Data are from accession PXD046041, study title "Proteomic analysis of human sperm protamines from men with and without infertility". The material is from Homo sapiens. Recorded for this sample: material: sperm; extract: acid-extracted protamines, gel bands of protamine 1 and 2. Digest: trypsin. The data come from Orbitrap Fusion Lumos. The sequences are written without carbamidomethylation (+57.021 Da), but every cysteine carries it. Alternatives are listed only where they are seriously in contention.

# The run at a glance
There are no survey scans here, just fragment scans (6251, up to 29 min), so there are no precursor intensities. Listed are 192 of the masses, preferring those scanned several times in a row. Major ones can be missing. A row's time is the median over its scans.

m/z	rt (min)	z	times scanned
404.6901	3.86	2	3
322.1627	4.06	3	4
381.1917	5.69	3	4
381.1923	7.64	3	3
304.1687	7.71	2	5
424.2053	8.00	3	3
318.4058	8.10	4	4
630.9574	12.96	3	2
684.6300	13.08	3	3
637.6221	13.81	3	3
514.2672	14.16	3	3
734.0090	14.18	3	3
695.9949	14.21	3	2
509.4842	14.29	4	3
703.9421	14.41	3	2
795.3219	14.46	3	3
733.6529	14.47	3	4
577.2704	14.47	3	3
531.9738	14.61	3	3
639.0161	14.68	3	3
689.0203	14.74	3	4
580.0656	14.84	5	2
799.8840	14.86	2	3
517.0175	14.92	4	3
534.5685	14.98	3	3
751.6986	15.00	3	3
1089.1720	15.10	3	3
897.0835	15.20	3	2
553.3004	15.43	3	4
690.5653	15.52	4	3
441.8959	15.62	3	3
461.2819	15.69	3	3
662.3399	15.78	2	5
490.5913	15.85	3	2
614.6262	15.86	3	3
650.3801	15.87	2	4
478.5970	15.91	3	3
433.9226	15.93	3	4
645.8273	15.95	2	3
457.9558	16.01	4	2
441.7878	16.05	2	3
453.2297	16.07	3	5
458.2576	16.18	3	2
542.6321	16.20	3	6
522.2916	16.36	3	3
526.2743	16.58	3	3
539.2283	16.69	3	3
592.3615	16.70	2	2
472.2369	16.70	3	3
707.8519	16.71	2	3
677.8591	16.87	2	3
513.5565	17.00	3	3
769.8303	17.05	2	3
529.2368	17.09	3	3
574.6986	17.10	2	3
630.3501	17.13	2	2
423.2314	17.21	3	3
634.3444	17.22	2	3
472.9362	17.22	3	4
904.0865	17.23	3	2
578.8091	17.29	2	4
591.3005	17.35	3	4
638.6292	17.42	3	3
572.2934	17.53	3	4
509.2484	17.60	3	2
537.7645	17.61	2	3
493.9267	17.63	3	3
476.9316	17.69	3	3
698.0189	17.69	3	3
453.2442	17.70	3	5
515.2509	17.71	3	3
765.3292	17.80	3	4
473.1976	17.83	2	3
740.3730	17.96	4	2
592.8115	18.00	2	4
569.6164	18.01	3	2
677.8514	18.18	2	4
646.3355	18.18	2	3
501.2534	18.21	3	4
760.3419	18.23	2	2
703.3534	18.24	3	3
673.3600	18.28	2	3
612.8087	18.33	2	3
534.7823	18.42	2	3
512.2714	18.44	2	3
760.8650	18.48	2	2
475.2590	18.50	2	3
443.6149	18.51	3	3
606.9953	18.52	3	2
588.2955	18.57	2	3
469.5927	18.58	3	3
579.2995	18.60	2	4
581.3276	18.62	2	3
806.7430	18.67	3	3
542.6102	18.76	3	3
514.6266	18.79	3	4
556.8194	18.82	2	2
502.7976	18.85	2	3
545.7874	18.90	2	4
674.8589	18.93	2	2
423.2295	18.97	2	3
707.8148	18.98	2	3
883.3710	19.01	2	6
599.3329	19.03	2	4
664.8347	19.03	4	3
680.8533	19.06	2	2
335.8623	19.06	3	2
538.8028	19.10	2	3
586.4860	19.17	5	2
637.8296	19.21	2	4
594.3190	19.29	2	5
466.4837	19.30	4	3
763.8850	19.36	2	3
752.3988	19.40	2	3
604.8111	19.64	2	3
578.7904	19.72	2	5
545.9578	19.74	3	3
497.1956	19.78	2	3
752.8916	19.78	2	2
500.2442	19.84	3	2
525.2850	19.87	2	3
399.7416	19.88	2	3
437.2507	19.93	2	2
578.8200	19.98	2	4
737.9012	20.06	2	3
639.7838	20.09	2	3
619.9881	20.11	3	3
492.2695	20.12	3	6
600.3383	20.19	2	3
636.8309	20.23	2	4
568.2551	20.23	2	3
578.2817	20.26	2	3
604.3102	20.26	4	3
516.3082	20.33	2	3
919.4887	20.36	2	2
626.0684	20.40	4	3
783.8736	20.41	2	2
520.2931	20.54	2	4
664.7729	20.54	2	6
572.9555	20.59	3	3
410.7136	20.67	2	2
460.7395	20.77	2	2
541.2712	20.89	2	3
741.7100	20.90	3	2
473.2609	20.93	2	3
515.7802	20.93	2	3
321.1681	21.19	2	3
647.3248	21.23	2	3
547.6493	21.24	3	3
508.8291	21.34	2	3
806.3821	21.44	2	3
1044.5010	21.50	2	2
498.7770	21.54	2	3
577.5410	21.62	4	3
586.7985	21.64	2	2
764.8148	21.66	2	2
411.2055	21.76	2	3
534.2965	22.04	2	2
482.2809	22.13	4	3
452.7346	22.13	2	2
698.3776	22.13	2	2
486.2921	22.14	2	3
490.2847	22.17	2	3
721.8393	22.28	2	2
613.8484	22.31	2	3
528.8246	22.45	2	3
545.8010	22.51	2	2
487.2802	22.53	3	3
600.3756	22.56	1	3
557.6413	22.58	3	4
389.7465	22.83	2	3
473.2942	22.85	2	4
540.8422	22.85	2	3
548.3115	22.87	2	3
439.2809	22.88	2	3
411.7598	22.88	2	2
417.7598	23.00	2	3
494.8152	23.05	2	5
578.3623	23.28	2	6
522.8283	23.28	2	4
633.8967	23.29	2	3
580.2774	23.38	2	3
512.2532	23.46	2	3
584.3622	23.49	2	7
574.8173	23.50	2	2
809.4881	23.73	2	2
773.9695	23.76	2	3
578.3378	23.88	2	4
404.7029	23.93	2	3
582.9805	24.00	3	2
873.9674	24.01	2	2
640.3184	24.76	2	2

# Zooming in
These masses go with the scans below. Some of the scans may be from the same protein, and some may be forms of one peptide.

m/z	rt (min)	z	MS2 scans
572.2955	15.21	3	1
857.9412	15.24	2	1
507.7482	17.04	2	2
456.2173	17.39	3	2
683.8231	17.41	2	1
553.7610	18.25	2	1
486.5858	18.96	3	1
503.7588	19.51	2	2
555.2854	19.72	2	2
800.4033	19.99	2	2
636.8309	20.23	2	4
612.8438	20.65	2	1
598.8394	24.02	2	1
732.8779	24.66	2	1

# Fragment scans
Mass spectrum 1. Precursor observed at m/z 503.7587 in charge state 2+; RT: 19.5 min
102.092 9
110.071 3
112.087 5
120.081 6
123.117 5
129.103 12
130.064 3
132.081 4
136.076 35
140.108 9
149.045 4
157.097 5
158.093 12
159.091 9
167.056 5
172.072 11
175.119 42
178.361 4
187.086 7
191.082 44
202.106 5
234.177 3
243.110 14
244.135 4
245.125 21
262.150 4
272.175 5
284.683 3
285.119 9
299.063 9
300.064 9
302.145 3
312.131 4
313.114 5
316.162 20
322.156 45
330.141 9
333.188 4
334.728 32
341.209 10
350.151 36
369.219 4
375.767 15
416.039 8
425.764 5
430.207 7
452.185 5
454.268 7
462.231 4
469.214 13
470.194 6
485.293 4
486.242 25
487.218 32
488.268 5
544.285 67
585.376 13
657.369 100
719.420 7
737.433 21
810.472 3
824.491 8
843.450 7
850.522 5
Sequence: YWLGPGASR 99%
Source protein: Transmembrane protein 89 (TMEM89, A2RUT3)
Fragment annotation: y1 175.12 | y2 262.15 | y3 333.19 | y5++ 244.14 | y6 544.29 | y7 657.37 | y8 843.45 | b2 350.15 | y1-NH3 158.09 | y2-NH3 245.13 | y3-NH3 316.16 | a2 322.16 | imm. R-NH3 112.09 | imm. Y 136.08 | imm. W 159.09

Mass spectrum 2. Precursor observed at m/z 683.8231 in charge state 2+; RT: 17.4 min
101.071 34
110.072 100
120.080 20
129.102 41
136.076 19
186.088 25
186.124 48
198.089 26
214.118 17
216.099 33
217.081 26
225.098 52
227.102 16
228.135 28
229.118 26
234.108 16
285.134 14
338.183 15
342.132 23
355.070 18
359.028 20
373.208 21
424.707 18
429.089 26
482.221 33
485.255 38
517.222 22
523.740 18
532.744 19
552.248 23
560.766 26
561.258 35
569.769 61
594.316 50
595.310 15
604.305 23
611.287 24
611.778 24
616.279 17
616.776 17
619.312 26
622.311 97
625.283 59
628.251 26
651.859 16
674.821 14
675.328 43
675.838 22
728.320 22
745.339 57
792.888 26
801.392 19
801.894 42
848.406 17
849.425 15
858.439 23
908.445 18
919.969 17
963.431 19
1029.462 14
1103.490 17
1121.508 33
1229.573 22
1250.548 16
Sequence: HSLFHPEDTGQV 99%
Source protein: Prostate-specific antigen (KLK3, P07288)
Fragment annotation: y7 745.34 | y9 1029.46 | y11 1229.57 | b2 225.10 | b3 338.18 | b4 485.26 | b5 622.31 | b7 848.41 | b7++ 424.71 | b8 963.43 | b8++ 482.22 | b9++ 532.74 | b10 1121.51 | b10++ 561.26 | b11++ 625.28 | y2-H2O 228.14 | y2-NH3 229.12 | y7-NH3 728.32 | b5-H2O 604.31 | b9-H2O++ 523.74 | b10-H2O 1103.49 | b10-H2O++ 552.25 | b11-H2O++ 616.28 | b11-NH3++ 616.78 | a5 594.32 | parent-H2O++ 674.82 | internal GQ 186.09 | internal DT 217.08 | internal PE 227.10 | internal FH 285.13 | internal PED 342.13 | imm. Q 101.07 | imm. H 110.07 | imm. F 120.08

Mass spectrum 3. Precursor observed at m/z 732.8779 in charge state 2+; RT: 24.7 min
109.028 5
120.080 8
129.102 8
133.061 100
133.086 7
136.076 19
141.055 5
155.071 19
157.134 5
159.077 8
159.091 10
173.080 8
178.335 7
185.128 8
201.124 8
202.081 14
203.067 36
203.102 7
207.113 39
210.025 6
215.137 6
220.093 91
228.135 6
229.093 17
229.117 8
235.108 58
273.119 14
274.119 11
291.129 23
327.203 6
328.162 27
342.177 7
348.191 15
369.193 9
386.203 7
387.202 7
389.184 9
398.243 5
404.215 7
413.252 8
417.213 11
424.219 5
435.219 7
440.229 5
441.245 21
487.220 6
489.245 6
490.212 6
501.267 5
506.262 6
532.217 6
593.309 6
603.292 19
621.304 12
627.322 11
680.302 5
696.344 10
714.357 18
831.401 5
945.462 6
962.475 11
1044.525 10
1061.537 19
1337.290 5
Sequence: AYISWINNVIASN 99%
Source protein: Chymotrypsin-like elastase family member 1 (CELA1, Q9UNI1)
Fragment annotation: y1 133.06 | y2 220.09 | y3 291.13 | y4 404.22 | b2 235.11 | b3 348.19 | b5 621.30 | b8 962.48 | b9 1061.54 | y2-H2O 202.08 | y2-NH3 203.07 | y3-H2O 273.12 | y4-H2O 386.20 | b4-H2O 417.21 | b5-H2O 603.29 | b7-NH3 831.40 | b9-NH3 1044.53 | a2 207.11 | a5 593.31 | internal IA-CO 157.13 | internal AS 159.08 | internal IA 185.13 | internal IS 201.12 | internal IN 228.14 | internal NN 229.09 | internal SW 274.12 | internal NVI 327.20 | internal NNV 328.16 | internal INN 342.18 | internal ISW-H2O 369.19 | internal ISW 387.20 | internal NVIA 398.24 | internal INNV 441.25 | imm. Y 136.08 | imm. W 159.09

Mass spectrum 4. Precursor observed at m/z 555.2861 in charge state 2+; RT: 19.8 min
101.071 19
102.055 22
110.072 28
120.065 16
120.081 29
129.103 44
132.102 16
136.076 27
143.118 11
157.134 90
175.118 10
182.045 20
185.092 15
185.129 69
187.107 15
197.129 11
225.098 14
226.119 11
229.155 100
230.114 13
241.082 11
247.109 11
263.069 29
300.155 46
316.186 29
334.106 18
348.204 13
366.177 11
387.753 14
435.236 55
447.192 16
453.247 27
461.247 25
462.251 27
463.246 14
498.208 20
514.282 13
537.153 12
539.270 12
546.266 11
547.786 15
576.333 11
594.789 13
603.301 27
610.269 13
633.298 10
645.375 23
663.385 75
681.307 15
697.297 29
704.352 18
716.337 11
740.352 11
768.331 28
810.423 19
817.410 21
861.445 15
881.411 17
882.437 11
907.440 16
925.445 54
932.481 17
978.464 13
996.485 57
Sequence: IADM(ox)PLHSPL 99%
Source protein: Sperm-associated microtubule inner protein 10 (SPMIP10, Q6ZNM6)
Fragment annotation: y1 132.10 | y2 229.16 | y3 316.19 | y4 453.25 | y6 663.39 | y7 810.42 | y8 925.45 | y9 996.49 | b2 185.13 | b3 300.16 | b4 447.19 | b8 881.41 | b9 978.46 | y4-H2O 435.24 | y6-H2O 645.38 | y8-CH4SO 861.45 | y8-H2O 907.44 | y9-CH4SO 932.48 | a2 157.13 | internal SP 185.09 | internal HS 225.10 | internal DM(ox) 263.07 | internal ADM(ox) 334.11 | internal PLH 348.20 | imm. H 110.07

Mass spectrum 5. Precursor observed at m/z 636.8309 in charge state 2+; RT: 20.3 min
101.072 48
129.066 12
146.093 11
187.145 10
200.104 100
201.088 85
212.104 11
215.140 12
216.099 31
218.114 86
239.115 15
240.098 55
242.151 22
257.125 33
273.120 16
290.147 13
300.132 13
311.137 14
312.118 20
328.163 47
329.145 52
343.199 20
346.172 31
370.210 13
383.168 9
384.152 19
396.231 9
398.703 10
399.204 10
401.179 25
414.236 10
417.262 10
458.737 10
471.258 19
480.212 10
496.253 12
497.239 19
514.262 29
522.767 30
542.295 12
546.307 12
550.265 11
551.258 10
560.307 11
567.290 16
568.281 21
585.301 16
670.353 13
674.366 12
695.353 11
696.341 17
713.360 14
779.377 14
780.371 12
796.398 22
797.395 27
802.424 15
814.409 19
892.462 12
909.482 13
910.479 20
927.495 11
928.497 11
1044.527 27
Sequence: TNGQLAQTLQQA 99%
Source protein: Chymotrypsin-like elastase family member 1 (CELA1, Q9UNI1)
Fragment annotation: y2 218.11 | y3 346.17 | y5 560.31 | b2 216.10 | b3 273.12 | b4 401.18 | b5 514.26 | b6 585.30 | b7 713.36 | b8 814.41 | b9 927.50 | y2-H2O 200.10 | y2-NH3 201.09 | y3-H2O 328.16 | y3-NH3 329.15 | y5-H2O 542.30 | y6-H2O 670.35 | b4-H2O 383.17 | b4-NH3 384.15 | b5-H2O 496.25 | b5-NH3 497.24 | b6-H2O 567.29 | b7-H2O 695.35 | b8-H2O 796.40 | b9-H2O 909.48 | internal TL-CO 187.15 | internal TL 215.14 | internal QL 242.15 | internal QQ 257.13 | internal NGQ 300.13 | internal QTL 343.20 | internal LQQ 370.21 | internal LAQT 414.24 | internal QTLQ 471.26 | imm. Q 101.07 | b9 isotope 928.50

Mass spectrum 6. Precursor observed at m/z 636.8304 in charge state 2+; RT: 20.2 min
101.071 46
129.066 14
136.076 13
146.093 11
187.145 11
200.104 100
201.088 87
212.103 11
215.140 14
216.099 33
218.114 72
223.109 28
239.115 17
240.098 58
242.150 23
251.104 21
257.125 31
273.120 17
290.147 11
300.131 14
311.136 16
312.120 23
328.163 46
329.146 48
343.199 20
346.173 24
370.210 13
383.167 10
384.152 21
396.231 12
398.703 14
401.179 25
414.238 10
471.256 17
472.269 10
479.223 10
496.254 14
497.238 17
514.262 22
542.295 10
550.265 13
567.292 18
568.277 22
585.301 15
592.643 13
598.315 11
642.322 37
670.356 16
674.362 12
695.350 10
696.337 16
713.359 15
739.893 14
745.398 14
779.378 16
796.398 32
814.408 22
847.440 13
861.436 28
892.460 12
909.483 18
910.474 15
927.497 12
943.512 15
The same precursor as scan 5 and at about the same time. Recurring here: scan 5's b4, b5, b6, b7, b8, b9, y2 and y3.
Sequence: TNGQLAQTLQQA 99%
Source protein: Chymotrypsin-like elastase family member 1 (CELA1, Q9UNI1)
Fragment annotation: y2 218.11 | y3 346.17 | b2 216.10 | b3 273.12 | b4 401.18 | b5 514.26 | b6 585.30 | b7 713.36 | b8 814.41 | b9 927.50 | y2-H2O 200.10 | y2-NH3 201.09 | y3-H2O 328.16 | y3-NH3 329.15 | y5-H2O 542.30 | y6-H2O 670.36 | b4-H2O 383.17 | b4-NH3 384.15 | b5-H2O 496.25 | b5-NH3 497.24 | b6-H2O 567.29 | b6-NH3 568.28 | b7-H2O 695.35 | b7-NH3 696.34 | b8-H2O 796.40 | b9-H2O 909.48 | b9-NH3 910.47 | internal TL-CO 187.15 | internal TL 215.14 | internal QL 242.15 | internal QQ 257.13 | internal NGQ 300.13 | internal QTL 343.20 | internal LQQ 370.21 | internal LAQT 414.24 | internal QTLQ 471.26 | imm. Q 101.07

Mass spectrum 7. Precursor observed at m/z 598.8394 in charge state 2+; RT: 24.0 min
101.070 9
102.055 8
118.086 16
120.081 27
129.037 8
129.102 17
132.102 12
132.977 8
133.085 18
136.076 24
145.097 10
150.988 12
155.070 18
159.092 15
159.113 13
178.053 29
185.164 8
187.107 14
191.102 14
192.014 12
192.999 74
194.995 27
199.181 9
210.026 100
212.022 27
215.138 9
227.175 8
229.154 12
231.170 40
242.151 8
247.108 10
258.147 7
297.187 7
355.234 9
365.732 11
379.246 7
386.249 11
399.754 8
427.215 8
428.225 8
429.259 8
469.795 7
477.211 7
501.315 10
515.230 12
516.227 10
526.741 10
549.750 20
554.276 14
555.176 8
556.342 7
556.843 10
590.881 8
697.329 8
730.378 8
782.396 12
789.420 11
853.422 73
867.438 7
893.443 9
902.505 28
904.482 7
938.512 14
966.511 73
Sequence: GVLHM(ox)LDALLV 99%
Source protein: Transmembrane protein 89 (TMEM89, A2RUT3)
Fragment annotation: y1 118.09 | y2 231.17 | b5 554.28 | b7 782.40 | b8 853.42 | b8++ 427.22 | b9 966.51 | b8-CH4SO 789.42 | b9-CH4SO 902.51 | a2 129.10 | a9 938.51

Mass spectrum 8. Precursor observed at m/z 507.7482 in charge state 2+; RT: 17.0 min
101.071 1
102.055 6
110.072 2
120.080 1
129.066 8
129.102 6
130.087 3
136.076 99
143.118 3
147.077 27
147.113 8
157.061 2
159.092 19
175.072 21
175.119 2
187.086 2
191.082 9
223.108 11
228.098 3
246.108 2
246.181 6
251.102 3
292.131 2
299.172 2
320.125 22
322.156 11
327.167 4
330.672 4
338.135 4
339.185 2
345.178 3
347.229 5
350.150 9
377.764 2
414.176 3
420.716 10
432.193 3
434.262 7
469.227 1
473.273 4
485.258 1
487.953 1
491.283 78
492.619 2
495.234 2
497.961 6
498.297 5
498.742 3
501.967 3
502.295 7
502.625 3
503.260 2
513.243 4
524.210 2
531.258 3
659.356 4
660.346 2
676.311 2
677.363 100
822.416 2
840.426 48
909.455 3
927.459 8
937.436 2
Sequence: SSYWGSTVK 99%
Source protein: Chymotrypsin-like elastase family member 1 (CELA1, Q9UNI1)
Fragment annotation: y1 147.11 | y2 246.18 | y3 347.23 | y4 434.26 | y5 491.28 | y6 677.36 | y6++ 339.19 | y7 840.43 | y7++ 420.72 | y8 927.46 | b2 175.07 | b3 338.14 | b4 524.21 | y1-H2O 129.10 | y1-NH3 130.09 | y5-H2O 473.27 | y6-H2O 659.36 | y6-NH3++ 330.67 | y7-H2O 822.42 | y8-H2O 909.46 | b2-H2O 157.06 | b3-H2O 320.13 | a2 147.08 | parent-H2O++ 498.74 | internal SY-CO 223.11 | internal GST-H2O 228.10 | internal GST 246.11 | internal SY 251.10 | internal YW-CO 322.16 | internal GSTV 345.18 | internal YW 350.15 | imm. Y 136.08 | imm. W 159.09

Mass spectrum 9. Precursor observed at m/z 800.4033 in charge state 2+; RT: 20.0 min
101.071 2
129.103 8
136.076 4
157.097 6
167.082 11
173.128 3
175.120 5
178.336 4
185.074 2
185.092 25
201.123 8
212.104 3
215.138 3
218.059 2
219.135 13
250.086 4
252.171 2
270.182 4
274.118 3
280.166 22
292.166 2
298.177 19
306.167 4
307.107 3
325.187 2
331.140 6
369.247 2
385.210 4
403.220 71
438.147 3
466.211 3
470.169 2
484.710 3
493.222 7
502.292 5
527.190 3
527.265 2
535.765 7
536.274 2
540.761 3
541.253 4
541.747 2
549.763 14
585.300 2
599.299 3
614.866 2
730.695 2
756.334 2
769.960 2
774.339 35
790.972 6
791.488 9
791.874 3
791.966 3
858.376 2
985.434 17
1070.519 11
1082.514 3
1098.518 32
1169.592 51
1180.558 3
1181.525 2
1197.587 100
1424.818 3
Sequence: GASGTREDPNLVPSIS 90%
Source protein: Cytochrome c oxidase subunit 5B, mitochondrial (COX5B, P10606)
Fragment annotation: y2 219.14 | y3 306.17 | y4 403.22 | y5 502.29 | b8 774.34 | b10 985.43 | b10++ 493.22 | b11 1098.52 | b11++ 549.76 | b12 1197.59 | b12++ 599.30 | y2-H2O 201.12 | y4-H2O 385.21 | b8-H2O 756.33 | b10-NH3++ 484.71 | b11-H2O++ 540.76 | b11-NH3++ 541.25 | b12-NH3 1180.56 | a2 101.07 | a11 1070.52 | a12 1169.59 | internal PS-CO 157.10 | internal PS-H2O 167.08 | internal PS 185.09 | internal PN 212.10 | internal PSI-H2O 280.17 | internal PSI 298.18 | internal PNL 325.19

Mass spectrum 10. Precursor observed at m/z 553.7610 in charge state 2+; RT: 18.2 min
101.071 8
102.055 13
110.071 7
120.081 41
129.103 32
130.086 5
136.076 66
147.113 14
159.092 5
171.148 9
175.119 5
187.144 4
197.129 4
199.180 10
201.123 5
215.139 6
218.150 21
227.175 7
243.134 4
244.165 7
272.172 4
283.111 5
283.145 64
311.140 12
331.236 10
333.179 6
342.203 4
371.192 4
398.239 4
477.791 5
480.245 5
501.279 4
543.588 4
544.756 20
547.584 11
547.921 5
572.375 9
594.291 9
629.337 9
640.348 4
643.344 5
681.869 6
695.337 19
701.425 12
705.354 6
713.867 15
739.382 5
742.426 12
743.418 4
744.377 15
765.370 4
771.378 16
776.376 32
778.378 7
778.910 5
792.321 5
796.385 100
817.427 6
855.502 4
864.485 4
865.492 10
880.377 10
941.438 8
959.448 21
Sequence: FYTTNFGEK 99%
Source protein: Fibrous sheath-interacting protein 2 (FSIP2, Q5CZC0)
Fragment annotation: y1 147.11 | y3 333.18 | y4 480.25 | y5 594.29 | y6 695.34 | y7 796.39 | y8 959.45 | b2 311.14 | y1-H2O 129.10 | y1-NH3 130.09 | y7-H2O 778.38 | y8-H2O 941.44 | a2 283.15 | parent-H2O++ 544.76 | imm. E 102.06 | imm. F 120.08 | imm. Y 136.08

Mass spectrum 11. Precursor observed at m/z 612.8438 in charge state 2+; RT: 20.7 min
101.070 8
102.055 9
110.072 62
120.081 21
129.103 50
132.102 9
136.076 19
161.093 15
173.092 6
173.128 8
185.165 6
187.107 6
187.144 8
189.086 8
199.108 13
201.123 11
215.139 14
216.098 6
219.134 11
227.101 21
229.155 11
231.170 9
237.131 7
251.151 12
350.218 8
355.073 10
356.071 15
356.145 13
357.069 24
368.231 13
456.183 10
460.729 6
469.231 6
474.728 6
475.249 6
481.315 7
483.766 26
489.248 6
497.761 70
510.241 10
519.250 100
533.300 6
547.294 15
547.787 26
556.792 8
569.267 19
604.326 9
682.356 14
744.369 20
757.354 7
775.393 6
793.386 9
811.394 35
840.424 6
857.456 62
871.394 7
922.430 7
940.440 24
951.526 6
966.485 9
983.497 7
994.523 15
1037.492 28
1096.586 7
Sequence: KLQCVDLHVI 99%
Source protein: Prostate-specific antigen (KLK3, P07288)
Fragment annotation: y1 132.10 | y2 231.17 | y3 368.23 | y4 481.32 | y8 983.50 | y9 1096.59 | b6 744.37 | b7 857.46 | b8 994.52 | b8++ 497.76 | b9++ 547.29 | y3-H2O 350.22 | y8-NH3 966.49 | b7-NH3 840.42 | b8-NH3++ 489.25 | parent-NH3++ 604.33 | imm. Q 101.07 | imm. H 110.07

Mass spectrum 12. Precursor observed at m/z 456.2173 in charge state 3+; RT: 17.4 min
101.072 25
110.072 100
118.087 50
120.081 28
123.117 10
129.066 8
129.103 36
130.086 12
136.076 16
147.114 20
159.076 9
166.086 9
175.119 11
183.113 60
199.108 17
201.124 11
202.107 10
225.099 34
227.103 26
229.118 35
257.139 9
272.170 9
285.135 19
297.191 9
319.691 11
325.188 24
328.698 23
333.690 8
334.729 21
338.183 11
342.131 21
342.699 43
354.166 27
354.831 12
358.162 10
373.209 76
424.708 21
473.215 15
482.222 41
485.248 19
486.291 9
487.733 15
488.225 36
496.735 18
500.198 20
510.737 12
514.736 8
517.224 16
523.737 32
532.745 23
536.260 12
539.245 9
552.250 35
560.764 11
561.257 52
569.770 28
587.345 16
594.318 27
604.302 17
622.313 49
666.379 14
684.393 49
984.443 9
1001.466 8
Same neutral mass as scan 2, in a different charge state and at about the same time. The peaks in common include that scan's b2, b3, b4, b5, b7++, b8++, b9++ and b10++.
Sequence: HSLFHPEDTGQV 99%
Source protein: Prostate-specific antigen (KLK3, P07288)
Fragment annotation: y1 118.09 | b2 225.10 | b3 338.18 | b4 485.25 | b5 622.31 | b7++ 424.71 | b8++ 482.22 | b9++ 532.75 | b10++ 561.26 | y2-NH3 229.12 | b5-H2O 604.30 | b8-H2O++ 473.22 | b9-H2O++ 523.74 | b10-H2O++ 552.25 | a5 594.32 | internal PED 342.13 | internal PEDTG 500.20 | imm. Q 101.07 | imm. H 110.07 | imm. F 120.08

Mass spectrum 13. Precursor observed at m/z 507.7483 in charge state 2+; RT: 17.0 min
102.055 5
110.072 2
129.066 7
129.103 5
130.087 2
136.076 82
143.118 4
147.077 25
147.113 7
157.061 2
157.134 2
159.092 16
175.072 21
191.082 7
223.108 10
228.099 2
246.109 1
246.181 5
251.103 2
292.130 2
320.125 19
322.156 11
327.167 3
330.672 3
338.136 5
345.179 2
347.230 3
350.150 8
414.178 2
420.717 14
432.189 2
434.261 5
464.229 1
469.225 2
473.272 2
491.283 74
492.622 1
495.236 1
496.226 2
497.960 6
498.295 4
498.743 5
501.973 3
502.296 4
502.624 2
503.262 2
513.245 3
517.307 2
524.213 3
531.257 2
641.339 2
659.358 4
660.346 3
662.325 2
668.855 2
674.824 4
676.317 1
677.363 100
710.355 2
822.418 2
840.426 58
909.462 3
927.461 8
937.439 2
The same precursor as scan 8 and at about the same time. The peaks in common include that scan's y2, y3, y4, y5, y6, y7, y7++ and y8.
Sequence: SSYWGSTVK 99%
Source protein: Chymotrypsin-like elastase family member 1 (CELA1, Q9UNI1)
Fragment annotation: y1 147.11 | y2 246.18 | y3 347.23 | y4 434.26 | y5 491.28 | y6 677.36 | y7 840.43 | y7++ 420.72 | y8 927.46 | y8++ 464.23 | b2 175.07 | b3 338.14 | b4 524.21 | y1-H2O 129.10 | y1-NH3 130.09 | y5-H2O 473.27 | y6-H2O 659.36 | y6-NH3++ 330.67 | y7-H2O 822.42 | b2-H2O 157.06 | b3-H2O 320.13 | a2 147.08 | parent-H2O++ 498.74 | internal SY-CO 223.11 | internal GST-H2O 228.10 | internal GST 246.11 | internal SY 251.10 | internal YW-CO 322.16 | internal GSTV 345.18 | internal YW 350.15 | internal WGST 432.19 | imm. Y 136.08 | imm. W 159.09

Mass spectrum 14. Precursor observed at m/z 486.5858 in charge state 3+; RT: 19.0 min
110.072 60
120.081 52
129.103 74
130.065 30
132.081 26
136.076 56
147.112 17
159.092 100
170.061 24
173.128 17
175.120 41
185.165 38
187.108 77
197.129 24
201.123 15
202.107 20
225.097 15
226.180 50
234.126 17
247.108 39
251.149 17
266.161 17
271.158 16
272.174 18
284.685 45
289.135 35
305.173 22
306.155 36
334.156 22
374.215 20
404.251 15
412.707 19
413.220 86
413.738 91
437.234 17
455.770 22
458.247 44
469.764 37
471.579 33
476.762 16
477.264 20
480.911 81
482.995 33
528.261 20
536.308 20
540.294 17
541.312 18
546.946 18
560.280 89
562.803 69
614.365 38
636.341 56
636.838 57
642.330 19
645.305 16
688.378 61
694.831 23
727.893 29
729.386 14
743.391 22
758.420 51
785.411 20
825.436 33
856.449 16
Sequence: WFWLHKGEAQR 99%
Source protein: Cytochrome c oxidase subunit 5B, mitochondrial (COX5B, P10606)
Fragment annotation: y1 175.12 | y3 374.22 | y5 560.28 | y6 688.38 | y7 825.44 | y7++ 413.22 | y8++ 469.76 | y9++ 562.80 | y10++ 636.34 | b2 334.16 | parent-NH3+++ 480.91 | internal WLH 437.23 | imm. H 110.07 | imm. F 120.08 | imm. W 159.09 | y10++ isotope 636.84

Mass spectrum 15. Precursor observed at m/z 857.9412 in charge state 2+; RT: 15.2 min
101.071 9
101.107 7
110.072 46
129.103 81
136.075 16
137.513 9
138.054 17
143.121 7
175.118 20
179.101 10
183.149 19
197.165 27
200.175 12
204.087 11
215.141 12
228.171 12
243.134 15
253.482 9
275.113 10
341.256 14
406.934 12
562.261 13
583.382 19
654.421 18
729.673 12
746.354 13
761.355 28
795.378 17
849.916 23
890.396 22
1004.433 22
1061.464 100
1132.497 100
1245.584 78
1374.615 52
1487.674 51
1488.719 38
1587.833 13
Sequence: KVLELAGNEAQNSGER 99%
Source protein: Histone H2A-Bbd type 2/3 (H2AB2, P0C5Z0)
Fragment annotation: y1 175.12 | y5 562.26 | y7 761.36 | y8 890.40 | y9 1004.43 | y10 1061.46 | y11 1132.50 | y12 1245.58 | y13 1374.62 | b2 228.17 | b3 341.26 | b5 583.38 | b6 654.42 | a1 101.11 | a2 200.18 | internal LE-CO 215.14 | internal LE 243.13 | imm. Q 101.07

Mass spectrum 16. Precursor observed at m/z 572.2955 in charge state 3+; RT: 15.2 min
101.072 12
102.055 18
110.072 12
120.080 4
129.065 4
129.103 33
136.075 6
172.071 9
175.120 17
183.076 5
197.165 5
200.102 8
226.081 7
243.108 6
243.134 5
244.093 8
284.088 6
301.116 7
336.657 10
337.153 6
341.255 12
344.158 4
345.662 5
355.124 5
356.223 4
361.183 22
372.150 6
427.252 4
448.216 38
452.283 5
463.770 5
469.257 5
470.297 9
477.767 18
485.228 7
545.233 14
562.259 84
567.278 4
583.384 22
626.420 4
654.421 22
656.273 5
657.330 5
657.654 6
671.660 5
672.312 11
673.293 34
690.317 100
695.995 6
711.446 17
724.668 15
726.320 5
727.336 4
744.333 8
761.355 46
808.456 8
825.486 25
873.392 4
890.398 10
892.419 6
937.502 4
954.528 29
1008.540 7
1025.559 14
Same neutral mass as scan 15, at another charge and at about the same time. Recurring here: that scan's b3, b5, b6, y1, y5, y7 and y8.
Sequence: KVLELAGNEAQNSGER 99%
Source protein: Histone H2A-Bbd type 2/3 (H2AB2, P0C5Z0)
Fragment annotation: y1 175.12 | y3 361.18 | y4 448.22 | y5 562.26 | y6 690.32 | y6++ 345.66 | y7 761.36 | y8 890.40 | b3 341.26 | b4 470.30 | b5 583.38 | b6 654.42 | b7 711.45 | b7++ 356.22 | b8 825.49 | b9 954.53 | b9++ 477.77 | b10 1025.56 | y3-NH3 344.16 | y5-NH3 545.23 | y6-H2O 672.31 | y6-NH3 673.29 | y6-H2O++ 336.66 | y6-NH3++ 337.15 | y7-NH3 744.33 | b4-H2O 452.28 | b8-NH3 808.46 | b9-NH3 937.50 | b9-NH3++ 469.26 | b10-NH3 1008.54 | internal AG 129.07 | internal GN 172.07 | internal AQ 200.10 | internal NE-H2O 226.08 | internal QN 243.11 | internal LE 243.13 | internal NE 244.09 | internal GNE 301.12 | internal AGNE 372.15 | imm. Q 101.07 | imm. E 102.06

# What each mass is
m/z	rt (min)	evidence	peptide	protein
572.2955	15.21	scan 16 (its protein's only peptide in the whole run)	KVLELAGNEAQNSGER	H2AB2 (rests on one peptide)
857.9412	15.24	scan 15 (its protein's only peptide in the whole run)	KVLELAGNEAQNSGER	H2AB2 (rests on one peptide)
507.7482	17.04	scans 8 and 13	SSYWGSTVK	CELA1
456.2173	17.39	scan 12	HSLFHPEDTGQV	KLK3
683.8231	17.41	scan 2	HSLFHPEDTGQV	KLK3
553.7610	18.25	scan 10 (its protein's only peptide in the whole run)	FYTTNFGEK	FSIP2 (rests on one peptide)
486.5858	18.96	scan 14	WFWLHKGEAQR	COX5B
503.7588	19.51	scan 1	YWLGPGASR	TMEM89
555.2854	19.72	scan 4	IADM(ox)PLHSPL	SPMIP10
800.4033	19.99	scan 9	GASGTREDPNLVPSIS	COX5B
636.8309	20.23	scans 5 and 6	TNGQLAQTLQQA	CELA1
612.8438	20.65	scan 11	KLQCVDLHVI	KLK3
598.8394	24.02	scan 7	GVLHM(ox)LDALLV	TMEM89
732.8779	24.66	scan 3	AYISWINNVIASN	CELA1

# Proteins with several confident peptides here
- Scans 1 and 7: 2 peptides of Transmembrane protein 89 (TMEM89, A2RUT3). These scans cover residues 57-65 and 124-134 of its 159 residues.
- Scans 2, 11 and 12: 2 peptides of Prostate-specific antigen (KLK3, P07288). These scans cover residues 78-89 and 170-179 of its 261 residues.
- Scans 3, 5, 6, 8 and 13: 3 peptides of Chymotrypsin-like elastase family member 1 (CELA1, Q9UNI1). These scans cover residues 155-166, 179-187 and 246-258 of its 258 residues.
- Scans 9 and 14: 2 peptides of Cytochrome c oxidase subunit 5B, mitochondrial (COX5B, P10606). These scans cover residues 69-84 and 102-112 of its 129 residues.